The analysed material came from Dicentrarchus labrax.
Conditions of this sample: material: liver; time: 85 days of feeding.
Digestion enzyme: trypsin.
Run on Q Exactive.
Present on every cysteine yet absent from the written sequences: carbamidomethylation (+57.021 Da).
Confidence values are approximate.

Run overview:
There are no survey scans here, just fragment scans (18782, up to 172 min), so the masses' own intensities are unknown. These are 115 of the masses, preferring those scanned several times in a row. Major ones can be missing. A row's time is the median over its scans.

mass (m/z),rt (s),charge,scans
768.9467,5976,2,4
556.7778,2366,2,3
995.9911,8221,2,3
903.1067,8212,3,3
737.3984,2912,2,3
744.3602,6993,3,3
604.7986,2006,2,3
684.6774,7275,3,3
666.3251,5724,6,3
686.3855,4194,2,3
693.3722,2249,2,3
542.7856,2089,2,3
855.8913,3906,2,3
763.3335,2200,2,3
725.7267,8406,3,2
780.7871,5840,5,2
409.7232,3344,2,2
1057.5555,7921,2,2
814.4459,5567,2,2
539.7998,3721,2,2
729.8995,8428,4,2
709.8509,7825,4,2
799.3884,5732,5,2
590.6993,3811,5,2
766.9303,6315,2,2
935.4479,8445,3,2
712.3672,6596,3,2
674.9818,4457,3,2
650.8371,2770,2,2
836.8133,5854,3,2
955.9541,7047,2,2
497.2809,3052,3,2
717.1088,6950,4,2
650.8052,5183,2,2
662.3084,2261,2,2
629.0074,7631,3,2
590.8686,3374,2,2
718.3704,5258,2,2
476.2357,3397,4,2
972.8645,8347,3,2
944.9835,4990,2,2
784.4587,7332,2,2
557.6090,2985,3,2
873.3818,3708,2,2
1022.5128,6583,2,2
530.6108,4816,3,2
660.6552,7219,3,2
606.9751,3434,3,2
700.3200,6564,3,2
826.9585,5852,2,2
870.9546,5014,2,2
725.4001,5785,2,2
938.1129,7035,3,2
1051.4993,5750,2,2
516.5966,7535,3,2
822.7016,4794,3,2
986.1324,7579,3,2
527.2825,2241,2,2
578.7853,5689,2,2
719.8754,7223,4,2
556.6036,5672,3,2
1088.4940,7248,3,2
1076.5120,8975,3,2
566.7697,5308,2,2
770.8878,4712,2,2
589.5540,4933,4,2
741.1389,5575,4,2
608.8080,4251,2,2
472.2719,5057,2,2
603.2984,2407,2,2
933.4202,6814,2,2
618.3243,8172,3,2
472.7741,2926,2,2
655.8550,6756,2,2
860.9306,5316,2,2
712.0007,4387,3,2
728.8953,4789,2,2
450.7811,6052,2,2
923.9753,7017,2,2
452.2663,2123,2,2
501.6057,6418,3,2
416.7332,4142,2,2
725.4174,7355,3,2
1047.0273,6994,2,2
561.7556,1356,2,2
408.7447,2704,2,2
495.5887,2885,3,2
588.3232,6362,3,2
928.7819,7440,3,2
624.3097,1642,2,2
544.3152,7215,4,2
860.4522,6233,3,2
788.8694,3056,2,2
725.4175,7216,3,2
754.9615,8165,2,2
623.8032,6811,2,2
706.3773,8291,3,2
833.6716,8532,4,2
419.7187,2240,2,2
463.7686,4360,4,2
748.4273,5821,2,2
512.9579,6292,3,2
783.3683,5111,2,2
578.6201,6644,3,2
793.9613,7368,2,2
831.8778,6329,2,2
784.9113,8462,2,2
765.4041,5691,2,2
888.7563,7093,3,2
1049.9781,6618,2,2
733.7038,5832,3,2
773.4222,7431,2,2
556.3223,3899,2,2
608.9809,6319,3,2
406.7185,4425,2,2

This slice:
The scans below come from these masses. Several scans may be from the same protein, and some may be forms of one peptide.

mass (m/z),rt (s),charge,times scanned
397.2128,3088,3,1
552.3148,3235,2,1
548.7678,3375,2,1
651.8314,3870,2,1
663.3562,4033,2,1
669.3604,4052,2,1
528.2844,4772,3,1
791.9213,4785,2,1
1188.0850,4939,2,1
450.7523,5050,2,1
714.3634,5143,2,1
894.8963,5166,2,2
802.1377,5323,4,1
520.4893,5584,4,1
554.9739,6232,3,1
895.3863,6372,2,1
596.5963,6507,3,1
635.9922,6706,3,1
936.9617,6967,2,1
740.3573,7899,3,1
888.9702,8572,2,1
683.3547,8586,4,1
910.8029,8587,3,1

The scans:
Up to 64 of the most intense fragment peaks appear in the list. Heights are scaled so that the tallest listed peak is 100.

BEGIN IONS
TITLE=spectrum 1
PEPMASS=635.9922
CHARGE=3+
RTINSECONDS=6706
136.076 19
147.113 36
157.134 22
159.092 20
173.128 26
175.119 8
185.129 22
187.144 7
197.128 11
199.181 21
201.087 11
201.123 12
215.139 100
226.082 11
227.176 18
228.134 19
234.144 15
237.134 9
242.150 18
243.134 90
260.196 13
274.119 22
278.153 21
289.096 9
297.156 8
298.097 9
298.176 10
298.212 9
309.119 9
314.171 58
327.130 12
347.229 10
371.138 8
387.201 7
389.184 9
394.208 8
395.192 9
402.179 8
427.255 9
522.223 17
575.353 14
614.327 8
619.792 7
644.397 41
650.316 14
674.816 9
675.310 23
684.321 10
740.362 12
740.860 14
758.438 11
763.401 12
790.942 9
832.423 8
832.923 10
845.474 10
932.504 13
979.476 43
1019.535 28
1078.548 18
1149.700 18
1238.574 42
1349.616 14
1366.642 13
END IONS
Candidates, best first: {"LEALIQCVSELKDEMK": 0.99}
Source protein: Regulator of microtubule dynamics protein 2 (LOC127379365, A0A8C4FA86)
Fragment annotation: 147.113 is y1, 157.134 is int AL-CO, 185.129 is int AL, 199.181 is int LI-CO, 201.087 is int EA, 215.139 is a2, 227.176 is int LI, 242.150 is int IQ, 243.134 is b2, 278.153 is y2, 289.096 is int QC, 298.212 is int ALI, 314.171 is b3, 389.184 is y3-H2O, 402.179 is int IQC, 427.255 is b4, 522.223 is y4, 619.792 is y10++, 650.316 is y5, 674.816 is y11-H2O++, 675.310 is y11-NH3++, 740.362 is y12++, 740.860 is y12++ isotope, 763.401 is y6, 832.423 is y14++, 832.923 is y14++ isotope, 979.476 is y8, 1078.548 is y9, 1238.574 is y10, 1349.616 is y11-NH3, 1366.642 is y11

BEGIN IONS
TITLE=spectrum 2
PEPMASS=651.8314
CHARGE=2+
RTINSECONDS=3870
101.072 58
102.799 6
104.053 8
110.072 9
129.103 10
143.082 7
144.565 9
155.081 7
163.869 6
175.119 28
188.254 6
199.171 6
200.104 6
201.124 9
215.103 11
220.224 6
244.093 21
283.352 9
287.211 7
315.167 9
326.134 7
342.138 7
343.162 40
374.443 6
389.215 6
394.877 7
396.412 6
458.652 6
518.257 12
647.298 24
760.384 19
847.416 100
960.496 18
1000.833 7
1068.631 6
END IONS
Candidates, best first: {"VDQISIEEVDR": 0.99}
Source protein: Developmentally-regulated GTP-binding protein 2 (drg2, A0A8C4GFE3)
Fragment annotation: 101.072 is imm Q, 175.119 is y1, 201.124 is int IS, 215.103 is b2, 244.093 is int DQ, 315.167 is a3, 326.134 is b3-NH3, 343.162 is b3, 389.215 is y3, 518.257 is y4, 647.298 is y5, 760.384 is y6, 847.416 is y7, 960.496 is y8

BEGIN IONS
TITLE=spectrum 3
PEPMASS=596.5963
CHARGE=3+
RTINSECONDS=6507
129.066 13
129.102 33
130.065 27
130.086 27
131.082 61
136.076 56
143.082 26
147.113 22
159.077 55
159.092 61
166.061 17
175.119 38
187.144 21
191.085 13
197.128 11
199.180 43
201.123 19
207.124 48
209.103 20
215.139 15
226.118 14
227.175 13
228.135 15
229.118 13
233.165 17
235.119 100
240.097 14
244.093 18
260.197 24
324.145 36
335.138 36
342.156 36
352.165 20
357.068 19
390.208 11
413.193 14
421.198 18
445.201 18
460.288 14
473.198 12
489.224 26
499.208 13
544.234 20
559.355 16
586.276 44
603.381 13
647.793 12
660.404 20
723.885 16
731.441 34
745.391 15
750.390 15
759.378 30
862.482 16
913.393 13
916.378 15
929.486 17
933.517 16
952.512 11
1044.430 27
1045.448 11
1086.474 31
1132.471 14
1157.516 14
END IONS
Candidates, best first: {"ASMGFHAGWEQPHWF": 0.99}
Source protein: Dimethylglycine dehydrogenase, mitochondrial (dmgdh, A0A8C4DC00)
Fragment annotation: 131.082 is a2, 159.077 is b2, 159.092 is imm W, 342.156 is int GFH, 352.165 is y2, 413.193 is int GFHA, 421.198 is int PHW, 473.198 is int MGFH, 489.224 is y3, 586.276 is y4, 647.793 is y10++, 1086.474 is y8, 1157.516 is y9

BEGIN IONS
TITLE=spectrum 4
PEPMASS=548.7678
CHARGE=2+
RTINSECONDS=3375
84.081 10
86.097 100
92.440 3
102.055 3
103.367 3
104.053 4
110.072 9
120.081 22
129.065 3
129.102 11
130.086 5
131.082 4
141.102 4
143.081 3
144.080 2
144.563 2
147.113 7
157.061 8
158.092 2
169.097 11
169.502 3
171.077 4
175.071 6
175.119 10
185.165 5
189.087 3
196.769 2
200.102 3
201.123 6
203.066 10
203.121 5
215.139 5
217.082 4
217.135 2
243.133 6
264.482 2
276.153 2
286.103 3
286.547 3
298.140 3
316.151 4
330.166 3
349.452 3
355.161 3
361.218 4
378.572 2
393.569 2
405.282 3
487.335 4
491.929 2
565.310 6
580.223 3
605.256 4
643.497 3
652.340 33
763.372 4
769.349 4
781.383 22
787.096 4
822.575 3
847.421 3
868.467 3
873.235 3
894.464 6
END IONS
Candidates, best first: {"SDIESGFSVR": 0.99}
Source protein: Retinoic acid receptor responder protein 2 (LOC127369750, E6ZJ76)
Fragment annotation: 86.097 is imm L/I, 102.055 is imm E, 120.081 is imm F, 158.092 is y1-NH3, 175.071 is a2, 175.119 is y1, 189.087 is int ES-CO, 203.066 is b2, 215.139 is int IE-CO, 217.082 is int ES, 243.133 is int IE, 298.140 is b3-H2O, 316.151 is b3, 330.166 is int IES, 361.218 is y3, 565.310 is y5, 652.340 is y6, 763.372 is y7-H2O, 781.383 is y7, 894.464 is y8

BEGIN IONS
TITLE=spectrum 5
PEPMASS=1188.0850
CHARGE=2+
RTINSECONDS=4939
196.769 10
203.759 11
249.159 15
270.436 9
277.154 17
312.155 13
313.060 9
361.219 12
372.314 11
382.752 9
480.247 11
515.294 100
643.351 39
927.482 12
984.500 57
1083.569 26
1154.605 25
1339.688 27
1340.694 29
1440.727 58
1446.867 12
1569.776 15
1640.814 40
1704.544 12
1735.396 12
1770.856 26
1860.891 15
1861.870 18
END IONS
Candidates, best first: {"LYESLEAETGQAVGFHQPGSVR": 0.99}
Source protein: Dimethylglycine dehydrogenase, mitochondrial (dmgdh, A0A8C4DC00)
Fragment annotation: 249.159 is a2, 277.154 is b2, 361.219 is y3, 515.294 is y5, 643.351 is y6, 927.482 is y8, 984.500 is y9, 1083.569 is y10, 1154.605 is y11, 1339.688 is y13, 1340.694 is y13 isotope, 1440.727 is y14, 1569.776 is y15, 1640.814 is y16, 1860.891 is b17

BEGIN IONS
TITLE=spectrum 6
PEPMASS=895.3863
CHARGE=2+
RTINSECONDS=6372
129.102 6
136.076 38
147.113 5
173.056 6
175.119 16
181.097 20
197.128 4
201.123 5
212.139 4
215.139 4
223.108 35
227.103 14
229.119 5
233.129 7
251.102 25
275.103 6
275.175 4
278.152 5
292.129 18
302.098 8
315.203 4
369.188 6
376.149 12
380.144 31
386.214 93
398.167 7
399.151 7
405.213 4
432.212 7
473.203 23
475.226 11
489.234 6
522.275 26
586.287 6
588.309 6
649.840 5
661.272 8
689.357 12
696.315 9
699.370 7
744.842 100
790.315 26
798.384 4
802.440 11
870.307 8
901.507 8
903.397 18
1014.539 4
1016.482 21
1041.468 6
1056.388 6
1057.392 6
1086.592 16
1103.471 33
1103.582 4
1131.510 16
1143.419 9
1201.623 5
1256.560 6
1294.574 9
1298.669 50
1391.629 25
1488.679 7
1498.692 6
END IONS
Candidates, best first: {"N(deam)GEPPYDLIECDPNR": 0.98}
Source protein: Dimethylglycine dehydrogenase, mitochondrial (dmgdh, A0A8C4DC00)
Fragment annotation: 136.076 is imm Y, 173.056 is b2, 175.119 is y1, 201.123 is int DL-CO, 227.103 is int EP, 229.119 is int DL, 302.098 is b3, 369.188 is y3-NH3, 376.149 is int PYD, 386.214 is y3, 399.151 is b4, 473.203 is int PPYD, 489.234 is int PYDL, 586.287 is int PPYDL, 661.272 is y5, 696.315 is y11++, 699.370 is int PPYDLI, 744.842 is y12++, 790.315 is y6, 903.397 is y7, 1016.482 is y8, 1131.510 is y9, 1294.574 is y10, 1391.629 is y11, 1488.679 is y12

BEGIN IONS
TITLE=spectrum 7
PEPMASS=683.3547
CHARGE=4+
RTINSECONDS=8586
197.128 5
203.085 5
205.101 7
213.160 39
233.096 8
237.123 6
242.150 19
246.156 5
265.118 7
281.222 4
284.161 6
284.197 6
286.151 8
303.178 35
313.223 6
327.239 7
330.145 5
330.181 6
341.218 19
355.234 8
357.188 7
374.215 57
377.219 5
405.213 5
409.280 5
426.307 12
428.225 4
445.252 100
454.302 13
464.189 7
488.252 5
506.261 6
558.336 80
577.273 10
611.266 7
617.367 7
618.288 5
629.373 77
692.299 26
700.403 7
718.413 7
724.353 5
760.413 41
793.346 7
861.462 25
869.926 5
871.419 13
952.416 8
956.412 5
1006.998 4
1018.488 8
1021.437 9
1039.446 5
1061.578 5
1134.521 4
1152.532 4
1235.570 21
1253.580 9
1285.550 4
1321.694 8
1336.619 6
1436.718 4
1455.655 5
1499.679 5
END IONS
Candidates, best first: {"VLAGLYTPGDGHIDPYSLTMALAAGAR": 0.99}
Source protein: Dimethylglycine dehydrogenase, mitochondrial (dmgdh, A0A8C4DC00)
Fragment annotation: 203.085 is int MA, 205.101 is int TM-CO, 213.160 is b2, 233.096 is int TM, 237.123 is int YT-CO, 242.150 is int LAG, 246.156 is y2, 265.118 is int YT, 284.197 is b3, 286.151 is y3-NH3, 303.178 is y3, 313.223 is a4, 341.218 is b4, 355.234 is int LAGL, 357.188 is y4-NH3, 374.215 is y4, 405.213 is int AGLY, 426.307 is a5, 428.225 is y5-NH3, 445.252 is y5, 454.302 is b5, 464.189 is int PGDGH, 558.336 is y6, 577.273 is int PGDGHI, 617.367 is b6, 629.373 is y7, 700.403 is b7-H2O, 718.413 is b7, 760.413 is y8, 861.462 is y9, 869.926 is b17-H2O++, 1006.998 is y20++, 1061.578 is y11, 1321.694 is y13, 1436.718 is y14

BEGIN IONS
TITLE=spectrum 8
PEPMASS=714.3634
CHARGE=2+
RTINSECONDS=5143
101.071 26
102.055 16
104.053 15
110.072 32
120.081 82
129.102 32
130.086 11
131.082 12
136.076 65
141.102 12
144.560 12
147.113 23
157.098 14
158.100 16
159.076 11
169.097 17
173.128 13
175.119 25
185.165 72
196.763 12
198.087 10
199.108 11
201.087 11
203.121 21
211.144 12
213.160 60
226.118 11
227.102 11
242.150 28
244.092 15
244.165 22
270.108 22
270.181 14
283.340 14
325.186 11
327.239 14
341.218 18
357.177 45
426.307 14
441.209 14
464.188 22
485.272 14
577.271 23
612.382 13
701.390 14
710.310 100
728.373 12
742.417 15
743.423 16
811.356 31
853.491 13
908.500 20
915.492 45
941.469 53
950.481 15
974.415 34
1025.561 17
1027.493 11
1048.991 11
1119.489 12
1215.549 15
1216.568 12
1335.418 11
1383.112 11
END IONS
Candidates, best first: {"VLAGLYTPGDGHID": 0.90}
Source protein: Dimethylglycine dehydrogenase, mitochondrial (dmgdh, A0A8C4DC00)
Fragment annotation: 110.072 is imm H, 136.076 is imm Y, 185.165 is a2, 213.160 is b2, 242.150 is int LAG, 270.108 is int PGD, 341.218 is b4, 441.209 is y4, 464.188 is int PGDGH, 577.271 is int PGDGHI, 710.310 is y7, 811.356 is y8, 974.415 is y9

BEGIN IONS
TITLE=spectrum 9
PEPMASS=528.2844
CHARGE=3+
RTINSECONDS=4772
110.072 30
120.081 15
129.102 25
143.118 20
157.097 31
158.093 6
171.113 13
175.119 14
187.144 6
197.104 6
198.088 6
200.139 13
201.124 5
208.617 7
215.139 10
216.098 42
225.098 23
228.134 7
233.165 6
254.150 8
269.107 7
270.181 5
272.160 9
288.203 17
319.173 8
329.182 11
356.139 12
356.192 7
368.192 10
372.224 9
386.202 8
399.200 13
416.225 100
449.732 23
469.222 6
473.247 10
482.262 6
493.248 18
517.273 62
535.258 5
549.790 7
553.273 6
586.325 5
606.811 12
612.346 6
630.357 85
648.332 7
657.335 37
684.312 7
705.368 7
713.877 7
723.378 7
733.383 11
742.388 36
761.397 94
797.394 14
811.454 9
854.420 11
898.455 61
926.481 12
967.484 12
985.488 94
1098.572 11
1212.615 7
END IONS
Candidates, best first: {"VGLTNISHMLTPSGR": 0.99}
Source protein: Dimethylglycine dehydrogenase, mitochondrial (dmgdh, A0A8C4DC00)
Fragment annotation: 110.072 is imm H, 129.102 is a2, 143.118 is int GL-CO, 157.097 is b2, 158.093 is y1-NH3, 171.113 is int GL, 175.119 is y1, 187.144 is int LT-CO, 197.104 is int SH-CO, 198.088 is int TN-H2O, 200.139 is int NI-CO, 201.124 is int IS, 208.617 is y4++, 215.139 is int LT, 216.098 is int TN, 225.098 is int SH, 228.134 is int NI, 254.150 is int GLT-H2O, 269.107 is int HM, 270.181 is b3, 272.160 is int GLT, 319.173 is y3, 329.182 is int LTN, 356.139 is int SHM, 386.202 is int GLTN, 399.200 is y4-NH3, 416.225 is y4, 449.732 is y8++, 469.222 is int ISHM, 493.248 is y9++, 517.273 is y5, 549.790 is y10++, 606.811 is y11++, 612.346 is y6-H2O, 630.357 is y6, 648.332 is y12-H2O++, 657.335 is y12++, 705.368 is y13-NH3++, 713.877 is y13++, 733.383 is y14-H2O++, 742.388 is y14++, 761.397 is y7, 898.455 is y8, 967.484 is y9-H2O, 985.488 is y9, 1098.572 is y10, 1212.615 is y11

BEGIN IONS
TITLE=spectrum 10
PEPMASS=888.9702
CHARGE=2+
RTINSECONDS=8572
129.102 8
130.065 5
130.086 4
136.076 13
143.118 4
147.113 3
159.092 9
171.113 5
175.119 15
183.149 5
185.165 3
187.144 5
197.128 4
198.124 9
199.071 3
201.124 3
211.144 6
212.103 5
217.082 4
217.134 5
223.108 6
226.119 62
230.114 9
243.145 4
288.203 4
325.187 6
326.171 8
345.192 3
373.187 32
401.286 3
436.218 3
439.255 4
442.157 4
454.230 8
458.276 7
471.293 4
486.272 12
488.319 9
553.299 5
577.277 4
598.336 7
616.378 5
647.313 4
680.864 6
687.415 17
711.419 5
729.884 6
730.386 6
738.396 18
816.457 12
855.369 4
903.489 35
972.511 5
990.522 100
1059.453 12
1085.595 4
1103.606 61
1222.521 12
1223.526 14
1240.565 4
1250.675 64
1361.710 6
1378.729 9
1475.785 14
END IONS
Candidates, best first: {"LGMPQFLSSEAQSLLR": 0.99}
Source protein: Ribosomal protein S6 kinase (rps6ka1, A0A8C4DDN2)
Fragment annotation: 143.118 is a2, 171.113 is b2, 175.119 is y1, 198.124 is int PQ-CO, 199.071 is int SE-H2O, 201.124 is int LS, 217.082 is int SE, 226.119 is int PQ, 288.203 is y2, 373.187 is int PQF, 401.286 is y3, 471.293 is y4-NH3, 486.272 is int PQFL, 488.319 is y4, 616.378 is y5, 680.864 is y12-H2O++, 687.415 is y6, 729.884 is y13-NH3++, 730.386 is y13-NH3++ isotope, 738.396 is y13++, 816.457 is y7, 903.489 is y8, 972.511 is y9-H2O, 990.522 is y9, 1085.595 is y10-H2O, 1103.606 is y10, 1250.675 is y11, 1361.710 is y12-NH3, 1378.729 is y12, 1475.785 is y13

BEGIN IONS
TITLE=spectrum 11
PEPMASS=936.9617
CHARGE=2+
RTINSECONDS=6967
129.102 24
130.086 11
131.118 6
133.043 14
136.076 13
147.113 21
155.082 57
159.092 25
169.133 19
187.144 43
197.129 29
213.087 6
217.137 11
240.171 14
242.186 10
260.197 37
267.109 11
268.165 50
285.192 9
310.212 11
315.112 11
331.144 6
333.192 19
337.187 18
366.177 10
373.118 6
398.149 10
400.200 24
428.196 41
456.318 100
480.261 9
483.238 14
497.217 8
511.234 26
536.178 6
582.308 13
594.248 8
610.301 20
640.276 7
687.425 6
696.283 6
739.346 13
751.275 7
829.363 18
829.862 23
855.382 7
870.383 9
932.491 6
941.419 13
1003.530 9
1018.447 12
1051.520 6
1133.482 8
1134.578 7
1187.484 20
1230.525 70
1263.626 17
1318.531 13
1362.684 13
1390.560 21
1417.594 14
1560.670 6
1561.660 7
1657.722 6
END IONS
Candidates, best first: {"IMEHVEMAMDMVPVLK": 0.99}
Source protein: Dimethylglycine dehydrogenase, mitochondrial (dmgdh, A0A8C4DC00)
Fragment annotation: 129.102 is y1-H2O, 130.086 is y1-NH3, 147.113 is y1, 217.137 is a2, 242.186 is y2-H2O, 260.197 is y2, 310.212 is int PVL, 366.177 is int EHV, 398.149 is int MEH, 456.318 is y4, 483.238 is a4, 497.217 is int MEHV, 511.234 is b4, 582.308 is a5, 594.248 is b10++, 610.301 is b5, 739.346 is b6, 870.383 is b7, 932.491 is y8, 941.419 is b8, 1003.530 is y9, 1134.578 is y10, 1187.484 is b10, 1263.626 is y11, 1318.531 is b11, 1362.684 is y12, 1417.594 is b12

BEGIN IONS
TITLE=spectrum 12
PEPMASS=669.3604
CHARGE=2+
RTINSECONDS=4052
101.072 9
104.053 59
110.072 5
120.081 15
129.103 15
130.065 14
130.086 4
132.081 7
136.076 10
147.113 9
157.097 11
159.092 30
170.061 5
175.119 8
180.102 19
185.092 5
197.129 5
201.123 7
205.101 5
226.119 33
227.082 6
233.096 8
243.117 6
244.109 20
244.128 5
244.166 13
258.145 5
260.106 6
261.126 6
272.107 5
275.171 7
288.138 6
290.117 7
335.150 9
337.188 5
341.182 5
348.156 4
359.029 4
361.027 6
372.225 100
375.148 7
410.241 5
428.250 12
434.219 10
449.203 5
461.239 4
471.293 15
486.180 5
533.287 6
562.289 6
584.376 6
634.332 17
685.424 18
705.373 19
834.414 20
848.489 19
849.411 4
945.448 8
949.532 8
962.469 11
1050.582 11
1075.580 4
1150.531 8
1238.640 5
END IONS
Candidates, best first: {"VGMTTYTIVPQK": 0.99}
Source protein: Cordon-bleu WH2 repeat protein like 1 (cobll1b, A0A8C4HRX7)
Fragment annotation: 101.072 is imm Q, 104.053 is imm M, 129.103 is a2, 130.086 is y1-NH3, 136.076 is imm Y, 147.113 is y1, 157.097 is b2, 197.129 is int VP, 205.101 is int MT-CO, 226.119 is int PQ, 233.096 is int MT, 258.145 is y2-NH3, 272.107 is int GMT-H2O, 275.171 is y2, 288.138 is b3, 290.117 is int GMT, 372.225 is y3, 471.293 is y4, 584.376 is y5, 685.424 is y6, 848.489 is y7, 849.411 is b8-H2O, 949.532 is y8, 1050.582 is y9, 1238.640 is y11

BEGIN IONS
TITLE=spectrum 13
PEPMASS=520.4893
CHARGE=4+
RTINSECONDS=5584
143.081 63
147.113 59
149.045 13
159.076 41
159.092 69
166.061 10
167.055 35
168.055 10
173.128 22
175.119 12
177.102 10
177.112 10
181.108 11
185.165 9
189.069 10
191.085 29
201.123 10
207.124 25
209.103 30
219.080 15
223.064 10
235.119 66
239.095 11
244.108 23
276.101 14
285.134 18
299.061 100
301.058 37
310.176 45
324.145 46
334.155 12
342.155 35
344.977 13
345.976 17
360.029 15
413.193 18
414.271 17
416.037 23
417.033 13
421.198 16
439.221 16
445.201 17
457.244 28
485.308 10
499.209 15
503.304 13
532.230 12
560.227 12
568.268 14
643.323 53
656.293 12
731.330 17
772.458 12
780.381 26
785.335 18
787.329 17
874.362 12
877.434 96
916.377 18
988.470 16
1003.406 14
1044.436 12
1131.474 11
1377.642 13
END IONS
Against scan 3, this peptide measures about 291.16 Da heavier. Shared peaks include that scan's b2. Shifted by that mass: that scan's y2 to 643.323 (y4 here), y3 to 780.381 (y5 here), y4 to 877.434 (y6 here), y8 to 1377.642 (y10 here).
Candidates, best first: {"ASMGFHAGWEQPHWFYK": 0.99}
Source protein: Dimethylglycine dehydrogenase, mitochondrial (dmgdh, A0A8C4DC00)
Fragment annotation: 147.113 is y1, 159.076 is b2, 159.092 is imm W, 276.101 is int SMG, 310.176 is y2, 342.155 is int GFH, 413.193 is int GFHA, 421.198 is int PHW, 439.221 is y6++, 457.244 is y3, 568.268 is int PHWF, 643.323 is y4, 731.330 is int PHWFY, 780.381 is y5, 877.434 is y6, 988.470 is y7-NH3, 1377.642 is y10

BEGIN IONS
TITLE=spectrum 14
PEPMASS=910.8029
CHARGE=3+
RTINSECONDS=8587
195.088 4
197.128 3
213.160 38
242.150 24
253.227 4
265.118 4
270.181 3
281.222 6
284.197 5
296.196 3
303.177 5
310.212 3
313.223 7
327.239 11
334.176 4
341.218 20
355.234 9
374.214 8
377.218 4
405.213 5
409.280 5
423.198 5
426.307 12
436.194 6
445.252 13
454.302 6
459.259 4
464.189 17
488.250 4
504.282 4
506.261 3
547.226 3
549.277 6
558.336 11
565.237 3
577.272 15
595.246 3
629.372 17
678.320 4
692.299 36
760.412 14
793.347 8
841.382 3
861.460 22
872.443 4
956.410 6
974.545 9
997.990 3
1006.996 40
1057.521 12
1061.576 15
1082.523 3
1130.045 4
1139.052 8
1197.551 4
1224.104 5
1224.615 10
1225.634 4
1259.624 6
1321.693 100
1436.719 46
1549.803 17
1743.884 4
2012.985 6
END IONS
The same neutral mass as scan 7, in a different charge state and at about the same time. The peaks in common include scan 7's y6, y7, y8, y9, y11, y13, y14 and y20++.
Candidates, best first: {"VLAGLYTPGDGHIDPYSLTMALAAGAR": 0.99}
Source protein: Dimethylglycine dehydrogenase, mitochondrial (dmgdh, A0A8C4DC00)
Fragment annotation: 195.088 is int GH, 213.160 is b2, 242.150 is int LAG, 265.118 is int YT, 284.197 is b3, 303.177 is y3, 313.223 is a4, 334.176 is int GLY, 341.218 is b4, 355.234 is int LAGL, 374.214 is y4, 405.213 is int AGLY, 423.198 is int DGHI, 426.307 is a5, 445.252 is y5, 454.302 is b5, 464.189 is int PGDGH, 558.336 is y6, 577.272 is int PGDGHI, 629.372 is y7, 760.412 is y8, 861.460 is y9, 872.443 is y17++, 974.545 is y10, 997.990 is y20-H2O++, 1006.996 is y20++, 1057.521 is y21++, 1061.576 is y11, 1130.045 is y22-H2O++, 1139.052 is y22++, 1224.104 is y24++, 1224.615 is y24++ isotope, 1259.624 is y25++, 1321.693 is y13, 1436.719 is y14, 1549.803 is y15, 1743.884 is y17, 2012.985 is y20

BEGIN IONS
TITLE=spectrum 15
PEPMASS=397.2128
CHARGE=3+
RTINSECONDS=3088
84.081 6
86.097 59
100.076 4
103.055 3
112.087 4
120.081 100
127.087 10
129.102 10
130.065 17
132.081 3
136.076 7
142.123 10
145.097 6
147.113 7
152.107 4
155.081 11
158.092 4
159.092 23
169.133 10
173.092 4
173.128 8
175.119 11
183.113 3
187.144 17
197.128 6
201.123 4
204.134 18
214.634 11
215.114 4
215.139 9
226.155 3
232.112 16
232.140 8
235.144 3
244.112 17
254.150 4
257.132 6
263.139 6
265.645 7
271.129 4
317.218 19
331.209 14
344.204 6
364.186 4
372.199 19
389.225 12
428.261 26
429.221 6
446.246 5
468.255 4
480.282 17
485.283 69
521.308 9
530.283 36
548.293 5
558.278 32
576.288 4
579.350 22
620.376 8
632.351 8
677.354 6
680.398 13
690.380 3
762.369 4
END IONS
Candidates, best first: {"RTNWFGPVGR": 0.99}
Source protein: Dimethylglycine dehydrogenase, mitochondrial (dmgdh, A0A8C4DC00)
Fragment annotation: 112.087 is imm R-NH3, 120.081 is imm F, 127.087 is int GP-CO, 155.081 is int GP, 158.092 is y1-NH3, 159.092 is imm W, 169.133 is int PV-CO, 175.119 is y1, 197.128 is int PV, 214.634 is y4++, 215.114 is y2-NH3, 232.140 is y2, 254.150 is int GPV, 271.129 is b4-NH3++, 331.209 is y3, 344.204 is a3, 372.199 is b3, 428.261 is y4, 468.255 is y5-NH3, 485.283 is y5, 530.283 is a4, 558.278 is b4, 632.351 is y6, 762.369 is b6

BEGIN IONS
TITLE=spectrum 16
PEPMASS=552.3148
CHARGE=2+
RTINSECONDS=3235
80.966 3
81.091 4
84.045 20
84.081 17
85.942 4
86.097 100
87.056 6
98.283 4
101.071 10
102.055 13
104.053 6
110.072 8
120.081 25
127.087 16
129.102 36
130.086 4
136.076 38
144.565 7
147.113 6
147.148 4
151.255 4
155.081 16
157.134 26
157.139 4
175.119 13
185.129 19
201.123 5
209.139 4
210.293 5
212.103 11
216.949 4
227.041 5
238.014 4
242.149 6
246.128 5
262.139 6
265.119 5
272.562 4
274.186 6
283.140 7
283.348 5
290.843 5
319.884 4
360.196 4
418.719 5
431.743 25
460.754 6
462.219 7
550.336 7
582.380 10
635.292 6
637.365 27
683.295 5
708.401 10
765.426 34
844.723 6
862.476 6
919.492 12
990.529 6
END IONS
Candidates, best first: {"IAGPGASYIVR": 0.99}
Source protein: SHC (Src homology 2 domain containing) transforming protein 2 (shc2, A0A8C4DHE1)
Fragment annotation: 86.097 is imm L/I, 127.087 is int GP-CO, 136.076 is imm Y, 155.081 is int GP, 157.134 is a2, 175.119 is y1, 185.129 is b2, 212.103 is int GPG, 242.149 is b3, 274.186 is y2, 283.140 is int AGPG, 431.743 is y8++, 550.336 is y4, 637.365 is y5, 708.401 is y6, 765.426 is y7, 862.476 is y8, 919.492 is y9, 990.529 is y10

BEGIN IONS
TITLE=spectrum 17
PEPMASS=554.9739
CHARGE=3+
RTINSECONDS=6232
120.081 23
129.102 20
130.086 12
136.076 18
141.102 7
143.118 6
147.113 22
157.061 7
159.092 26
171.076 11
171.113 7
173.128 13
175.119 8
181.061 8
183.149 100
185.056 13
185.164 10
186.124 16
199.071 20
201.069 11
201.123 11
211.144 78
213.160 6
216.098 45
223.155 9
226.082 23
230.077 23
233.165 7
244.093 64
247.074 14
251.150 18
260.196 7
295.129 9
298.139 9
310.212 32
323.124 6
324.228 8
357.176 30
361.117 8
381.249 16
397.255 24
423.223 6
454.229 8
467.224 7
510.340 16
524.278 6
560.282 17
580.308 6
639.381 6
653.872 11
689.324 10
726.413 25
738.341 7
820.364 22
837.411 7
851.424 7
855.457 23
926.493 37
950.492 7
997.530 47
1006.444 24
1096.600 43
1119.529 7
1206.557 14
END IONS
Candidates, best first: {"NELPIVAAESELHLK": 0.99}
Source protein: SHC (Src homology 2 domain containing) transforming protein 2 (shc2, A0A8C4DHE1)
Fragment annotation: 129.102 is y1-H2O, 130.086 is y1-NH3, 147.113 is y1, 216.098 is a2, 226.082 is b2-H2O, 244.093 is b2, 260.196 is y2, 310.212 is int PIV, 324.228 is int LPI, 357.176 is b3, 381.249 is int PIVA, 397.255 is y3, 454.229 is b4, 467.224 is int SELH, 510.340 is y4, 639.381 is y5, 653.872 is y12++, 726.413 is y6, 855.457 is y7, 926.493 is y8, 997.530 is y9, 1096.600 is y10
Apparently also in the isolation window: MDNVSLWMEHFEK, charge 3, m/z 555.92; its peaks: 247.074 is b2, 361.117 is b3, 423.223 is y3, 560.282 is y4, 689.324 is y5, 820.364 is y6, 1006.444 is y7, 1119.529 is y8, 1206.557 is y9

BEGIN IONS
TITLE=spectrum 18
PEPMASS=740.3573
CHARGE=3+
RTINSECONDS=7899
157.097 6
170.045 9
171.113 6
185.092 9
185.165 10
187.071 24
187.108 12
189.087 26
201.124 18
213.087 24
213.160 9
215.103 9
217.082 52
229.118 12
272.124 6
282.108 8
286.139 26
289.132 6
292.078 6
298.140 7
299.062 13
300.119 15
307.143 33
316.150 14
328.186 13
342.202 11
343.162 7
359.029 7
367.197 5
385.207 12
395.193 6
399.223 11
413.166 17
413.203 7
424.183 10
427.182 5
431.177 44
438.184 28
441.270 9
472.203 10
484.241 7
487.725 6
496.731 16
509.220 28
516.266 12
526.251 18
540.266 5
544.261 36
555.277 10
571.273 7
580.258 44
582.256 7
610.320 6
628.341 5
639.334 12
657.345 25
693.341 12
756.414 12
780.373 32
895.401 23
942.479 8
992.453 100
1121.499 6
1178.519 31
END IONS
Candidates, best first: {"SEVDIIVADVGEPDSLAAMCK": 0.99}
Source protein: Saccharopine dehydrogenase-like oxidoreductase (LOC127351551, A0A8C4GH44)
Fragment annotation: 157.097 is int VG, 171.113 is int VA, 185.092 is int PD-CO, 185.165 is int IV-CO, 187.071 is int AD, 187.108 is int VD-CO, 189.087 is a2, 201.124 is int SL, 213.087 is int PD, 213.160 is int IV, 215.103 is int VD, 217.082 is b2, 229.118 is int EV, 272.124 is int DVG, 282.108 is int PDS-H2O, 286.139 is int VAD, 289.132 is y2-H2O, 292.078 is int MC, 298.140 is b3-H2O, 300.119 is int PDS, 307.143 is y2, 316.150 is b3, 328.186 is int VDI, 342.202 is int DII, 343.162 is int ADVG, 385.207 is int VADV, 399.223 is int IVAD, 413.166 is b4-H2O, 413.203 is int PDSL, 431.177 is b4, 438.184 is y3, 441.270 is int VDII, 484.241 is int PDSLA, 487.725 is y9-H2O++, 496.731 is y9++, 509.220 is y4, 516.266 is a5, 526.251 is b5-H2O, 544.261 is b5, 555.277 is int PDSLAA, 580.258 is y5, 639.334 is b6-H2O, 657.345 is b6, 693.341 is y6, 756.414 is b7, 780.373 is y7, 895.401 is y8, 942.479 is b9, 992.453 is y9, 1121.499 is y10, 1178.519 is y11

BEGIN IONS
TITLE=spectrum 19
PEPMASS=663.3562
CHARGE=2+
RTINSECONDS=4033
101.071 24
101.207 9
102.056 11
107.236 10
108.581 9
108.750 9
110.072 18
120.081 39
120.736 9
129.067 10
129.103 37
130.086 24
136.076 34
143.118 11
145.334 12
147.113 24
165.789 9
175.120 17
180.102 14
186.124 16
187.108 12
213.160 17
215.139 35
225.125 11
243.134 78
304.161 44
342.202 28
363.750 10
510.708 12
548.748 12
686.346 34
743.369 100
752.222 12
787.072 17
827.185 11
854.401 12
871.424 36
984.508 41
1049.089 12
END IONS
Candidates, best first: {"ELVLQGPAVDER": 0.99}
Source protein: Leucine rich repeat containing 47 (lrrc47, A0A8C4E8M6)
Fragment annotation: 101.071 is imm Q, 102.056 is a1, 175.120 is y1, 213.160 is int LV, 215.139 is a2, 225.125 is b2-H2O, 243.134 is b2, 304.161 is y2, 342.202 is b3, 686.346 is y6, 743.369 is y7, 854.401 is y8-NH3, 871.424 is y8, 984.508 is y9

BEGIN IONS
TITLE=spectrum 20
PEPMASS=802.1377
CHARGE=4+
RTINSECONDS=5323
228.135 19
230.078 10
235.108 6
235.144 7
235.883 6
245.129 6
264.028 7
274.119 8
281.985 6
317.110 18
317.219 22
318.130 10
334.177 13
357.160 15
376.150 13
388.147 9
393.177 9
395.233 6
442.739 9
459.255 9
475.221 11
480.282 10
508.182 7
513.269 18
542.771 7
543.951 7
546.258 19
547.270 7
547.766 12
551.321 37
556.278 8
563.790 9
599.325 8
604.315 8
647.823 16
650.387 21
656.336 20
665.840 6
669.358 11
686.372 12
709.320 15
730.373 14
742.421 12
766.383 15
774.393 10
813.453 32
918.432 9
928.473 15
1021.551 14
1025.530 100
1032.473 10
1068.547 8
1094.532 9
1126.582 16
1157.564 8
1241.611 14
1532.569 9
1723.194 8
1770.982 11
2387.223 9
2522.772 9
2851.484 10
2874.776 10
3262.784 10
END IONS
Candidates, best first: {"QVIAHHPMQSISFASGGDTDTPDYVAYVAK": 0.90}
Source protein: SHC (Src homology 2 domain containing) transforming protein 2 (shc2, A0A8C4DHE1)
Fragment annotation: 228.135 is b2, 230.078 is int GGD, 235.108 is int SF, 317.110 is int SGGD, 317.219 is y3, 318.130 is int TDT, 334.177 is int YVA, 357.160 is int PMQ, 376.150 is int PDY, 393.177 is int SFAS, 395.233 is b4-NH3, 475.221 is int PDYV, 480.282 is y4, 513.269 is y9++, 546.258 is int PDYVA, 551.321 is y5, 556.278 is b10-H2O++, 563.790 is y10++, 650.387 is y6, 656.336 is b12-H2O++, 686.372 is b6, 709.320 is int PDYVAY, 774.393 is b14++, 813.453 is y7, 928.473 is y8, 1025.530 is y9, 1126.582 is y10, 1241.611 is y11

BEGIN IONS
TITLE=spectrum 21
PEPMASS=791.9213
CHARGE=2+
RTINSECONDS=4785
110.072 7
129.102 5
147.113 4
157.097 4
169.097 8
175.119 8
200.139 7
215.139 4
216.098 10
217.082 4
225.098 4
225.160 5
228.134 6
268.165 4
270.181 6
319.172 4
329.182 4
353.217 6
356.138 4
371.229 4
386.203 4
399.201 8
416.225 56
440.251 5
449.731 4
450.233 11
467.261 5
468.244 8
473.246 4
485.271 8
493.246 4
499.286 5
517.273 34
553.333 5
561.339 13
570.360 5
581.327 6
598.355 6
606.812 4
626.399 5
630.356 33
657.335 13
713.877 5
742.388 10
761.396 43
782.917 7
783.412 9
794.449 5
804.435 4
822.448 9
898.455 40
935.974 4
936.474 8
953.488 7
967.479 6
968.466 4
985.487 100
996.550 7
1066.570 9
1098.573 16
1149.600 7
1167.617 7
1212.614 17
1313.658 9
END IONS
Same neutral mass as scan 9, in a different charge state and at about the same time. The peaks in common include scan 9's y9, y9++, y10, y11, y11++, y12++, y13++ and y14++.
Candidates, best first: {"VGLTNISHMLTPSGR": 0.99}
Source protein: Dimethylglycine dehydrogenase, mitochondrial (dmgdh, A0A8C4DC00)
Fragment annotation: 110.072 is imm H, 129.102 is a2, 157.097 is b2, 175.119 is y1, 200.139 is int NI-CO, 215.139 is int LT, 216.098 is int TN, 225.098 is int SH, 228.134 is int NI, 270.181 is b3, 319.172 is y3, 329.182 is int LTN, 353.217 is b4-H2O, 356.138 is int SHM, 371.229 is b4, 386.203 is int GLTN, 399.201 is y4-NH3, 416.225 is y4, 449.731 is y8++, 467.261 is b5-H2O, 468.244 is b5-NH3, 485.271 is b5, 493.246 is y9++, 517.273 is y5, 570.360 is a6, 581.327 is b6-NH3, 598.355 is b6, 606.812 is y11++, 630.356 is y6, 657.335 is y12++, 713.877 is y13++, 742.388 is y14++, 761.396 is y7, 782.917 is parent-H2O++, 783.412 is parent-NH3++, 794.449 is a8, 804.435 is b8-H2O, 822.448 is b8, 898.455 is y8, 953.488 is b9, 967.479 is y9-H2O, 968.466 is y9-NH3, 985.487 is y9, 1066.570 is b10, 1098.573 is y10, 1149.600 is b11-H2O, 1167.617 is b11, 1212.614 is y11, 1313.658 is y12

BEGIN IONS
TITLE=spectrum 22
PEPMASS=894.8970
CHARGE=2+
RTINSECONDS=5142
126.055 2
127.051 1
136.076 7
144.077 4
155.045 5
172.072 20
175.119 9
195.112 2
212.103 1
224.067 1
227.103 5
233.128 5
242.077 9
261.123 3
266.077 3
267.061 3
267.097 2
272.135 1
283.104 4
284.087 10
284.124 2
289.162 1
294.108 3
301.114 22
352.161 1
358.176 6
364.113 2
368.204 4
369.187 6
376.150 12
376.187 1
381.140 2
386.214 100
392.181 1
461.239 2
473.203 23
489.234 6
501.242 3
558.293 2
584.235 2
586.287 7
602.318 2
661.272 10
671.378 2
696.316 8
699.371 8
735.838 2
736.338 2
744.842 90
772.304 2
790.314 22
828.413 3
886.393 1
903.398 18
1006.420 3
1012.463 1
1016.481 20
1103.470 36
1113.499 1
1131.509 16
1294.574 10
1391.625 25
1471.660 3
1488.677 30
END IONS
Compared with scan 6, this peptide measures about 0.98 Da lighter. Recurring here: that scan's y7, y8, y9, y10, y11, y11++, y12 and y12++. Moved by the same mass: scan 6's b2 to 172.072, b3 to 301.114.
Candidates, best first: {"NGEPPYDLIECDPNR": 0.99}
Source protein: Dimethylglycine dehydrogenase, mitochondrial (dmgdh, A0A8C4DC00)
Fragment annotation: 136.076 is imm Y, 144.077 is a2, 155.045 is b2-NH3, 172.072 is b2, 175.119 is y1, 195.112 is int PP, 212.103 is int PN, 227.103 is int EP, 233.128 is int PY-CO, 261.123 is int PY, 272.135 is y2-NH3, 283.104 is b3-H2O, 284.087 is b3-NH3, 284.124 is int GEP, 289.162 is y2, 301.114 is b3, 358.176 is int PPY, 368.204 is y3-H2O, 369.187 is y3-NH3, 376.150 is int PYD, 381.140 is b4-NH3, 386.214 is y3, 392.181 is int YDL, 473.203 is int PPYD, 489.234 is int PYDL, 501.242 is y4, 586.287 is int PPYDL, 602.318 is int PYDLI, 661.272 is y5, 696.316 is y11++, 699.371 is int PPYDLI, 735.838 is y12-H2O++, 736.338 is y12-H2O++ isotope, 744.842 is y12++, 772.304 is y6-H2O, 790.314 is y6, 886.393 is b8, 903.398 is y7, 1016.481 is y8, 1113.499 is y9-H2O, 1131.509 is y9, 1294.574 is y10, 1391.625 is y11, 1471.660 is y12-NH3, 1488.677 is y12

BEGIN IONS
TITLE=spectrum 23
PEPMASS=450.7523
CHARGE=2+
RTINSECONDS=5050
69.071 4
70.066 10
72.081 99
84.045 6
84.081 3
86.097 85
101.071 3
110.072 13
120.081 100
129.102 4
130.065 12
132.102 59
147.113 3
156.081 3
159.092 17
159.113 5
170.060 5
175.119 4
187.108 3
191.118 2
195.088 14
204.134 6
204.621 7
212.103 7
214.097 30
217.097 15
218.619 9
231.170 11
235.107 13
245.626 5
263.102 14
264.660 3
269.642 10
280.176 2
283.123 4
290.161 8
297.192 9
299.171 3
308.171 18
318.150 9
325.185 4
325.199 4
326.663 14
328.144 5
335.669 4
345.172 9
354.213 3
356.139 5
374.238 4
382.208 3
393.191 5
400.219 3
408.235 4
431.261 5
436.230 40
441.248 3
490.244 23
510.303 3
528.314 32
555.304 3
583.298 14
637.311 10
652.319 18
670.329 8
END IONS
Candidates, best first: {"HGIQFSVI": 0.99}
Source protein: Saccharopine dehydrogenase-like oxidoreductase (LOC127351551, A0A8C4GH44)
Fragment annotation: 72.081 is imm V, 84.045 is imm Q-NH3, 86.097 is imm L/I, 101.071 is imm Q, 110.072 is imm H, 120.081 is imm F, 132.102 is y1, 159.113 is int SV-CO, 187.108 is int SV, 195.088 is b2, 217.097 is int FS-H2O, 218.619 is b4++, 231.170 is y2, 235.107 is int FS, 280.176 is a3, 290.161 is b3-H2O, 299.171 is int GIQ, 308.171 is b3, 326.663 is b6-H2O++, 335.669 is b6++, 408.235 is a4, 436.230 is b4, 555.304 is a5, 583.298 is b5, 652.319 is b6-H2O, 670.329 is b6

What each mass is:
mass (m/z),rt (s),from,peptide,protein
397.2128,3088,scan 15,RTNWFGPVGR,dmgdh
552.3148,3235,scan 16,IAGPGASYIVR,shc2
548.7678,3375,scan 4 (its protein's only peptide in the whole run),SDIESGFSVR,Retinoic acid receptor responder protein 2 (E6ZJ76) (rests on one peptide)
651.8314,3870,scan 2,VDQISIEEVDR,drg2
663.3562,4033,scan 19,ELVLQGPAVDER,lrrc47
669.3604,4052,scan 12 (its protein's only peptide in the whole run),VGMTTYTIVPQK,cobll1b (rests on one peptide)
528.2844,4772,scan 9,VGLTNISHMLTPSGR,dmgdh
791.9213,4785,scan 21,VGLTNISHMLTPSGR,dmgdh
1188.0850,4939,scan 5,LYESLEAETGQAVGFHQPGSVR,dmgdh
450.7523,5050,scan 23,HGIQFSVI,Saccharopine dehydrogenase-like oxidoreductase (A0A8C4GH44)
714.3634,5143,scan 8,VLAGLYTPGDGHID,dmgdh
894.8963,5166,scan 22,NGEPPYDLIECDPNR,dmgdh
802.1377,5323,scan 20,QVIAHHPMQSISFASGGDTDTPDYVAYVAK,shc2
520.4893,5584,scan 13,ASMGFHAGWEQPHWFYK,dmgdh
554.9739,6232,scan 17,NELPIVAAESELHLK,shc2
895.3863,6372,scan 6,N(deam)GEPPYDLIECDPNR,dmgdh
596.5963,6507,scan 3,ASMGFHAGWEQPHWF,dmgdh
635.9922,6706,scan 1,LEALIQCVSELKDEMK,Regulator of microtubule dynamics protein 2 (A0A8C4FA86)
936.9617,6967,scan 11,IMEHVEMAMDMVPVLK,dmgdh
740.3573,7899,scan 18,SEVDIIVADVGEPDSLAAMCK,Saccharopine dehydrogenase-like oxidoreductase (A0A8C4GH44)
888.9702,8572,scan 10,LGMPQFLSSEAQSLLR,rps6ka1
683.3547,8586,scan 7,VLAGLYTPGDGHIDPYSLTMALAAGAR,dmgdh
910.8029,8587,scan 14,VLAGLYTPGDGHIDPYSLTMALAAGAR,dmgdh

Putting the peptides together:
- Scans 3, 5, 6, 7, 8, 9, 11, 13, 14, 15, 21 and 22: 9 peptides of Dimethylglycine dehydrogenase, mitochondrial (dmgdh, A0A8C4DC00). These scans cover residues 120-141, 186-212, 350-365, 422-436, 487-503, 516-525 and 567-581 of its 870 residues.
- Scans 16, 17 and 20: 3 peptides of SHC (Src homology 2 domain containing) transforming protein 2 (shc2, A0A8C4DHE1). These scans cover residues 246-256, 340-369 and 698-712 of its 719 residues.
- Scans 18 and 23: 2 peptides of Saccharopine dehydrogenase-like oxidoreductase (LOC127351551, A0A8C4GH44). These scans cover residues 73-93 and 420-427 of its 427 residues.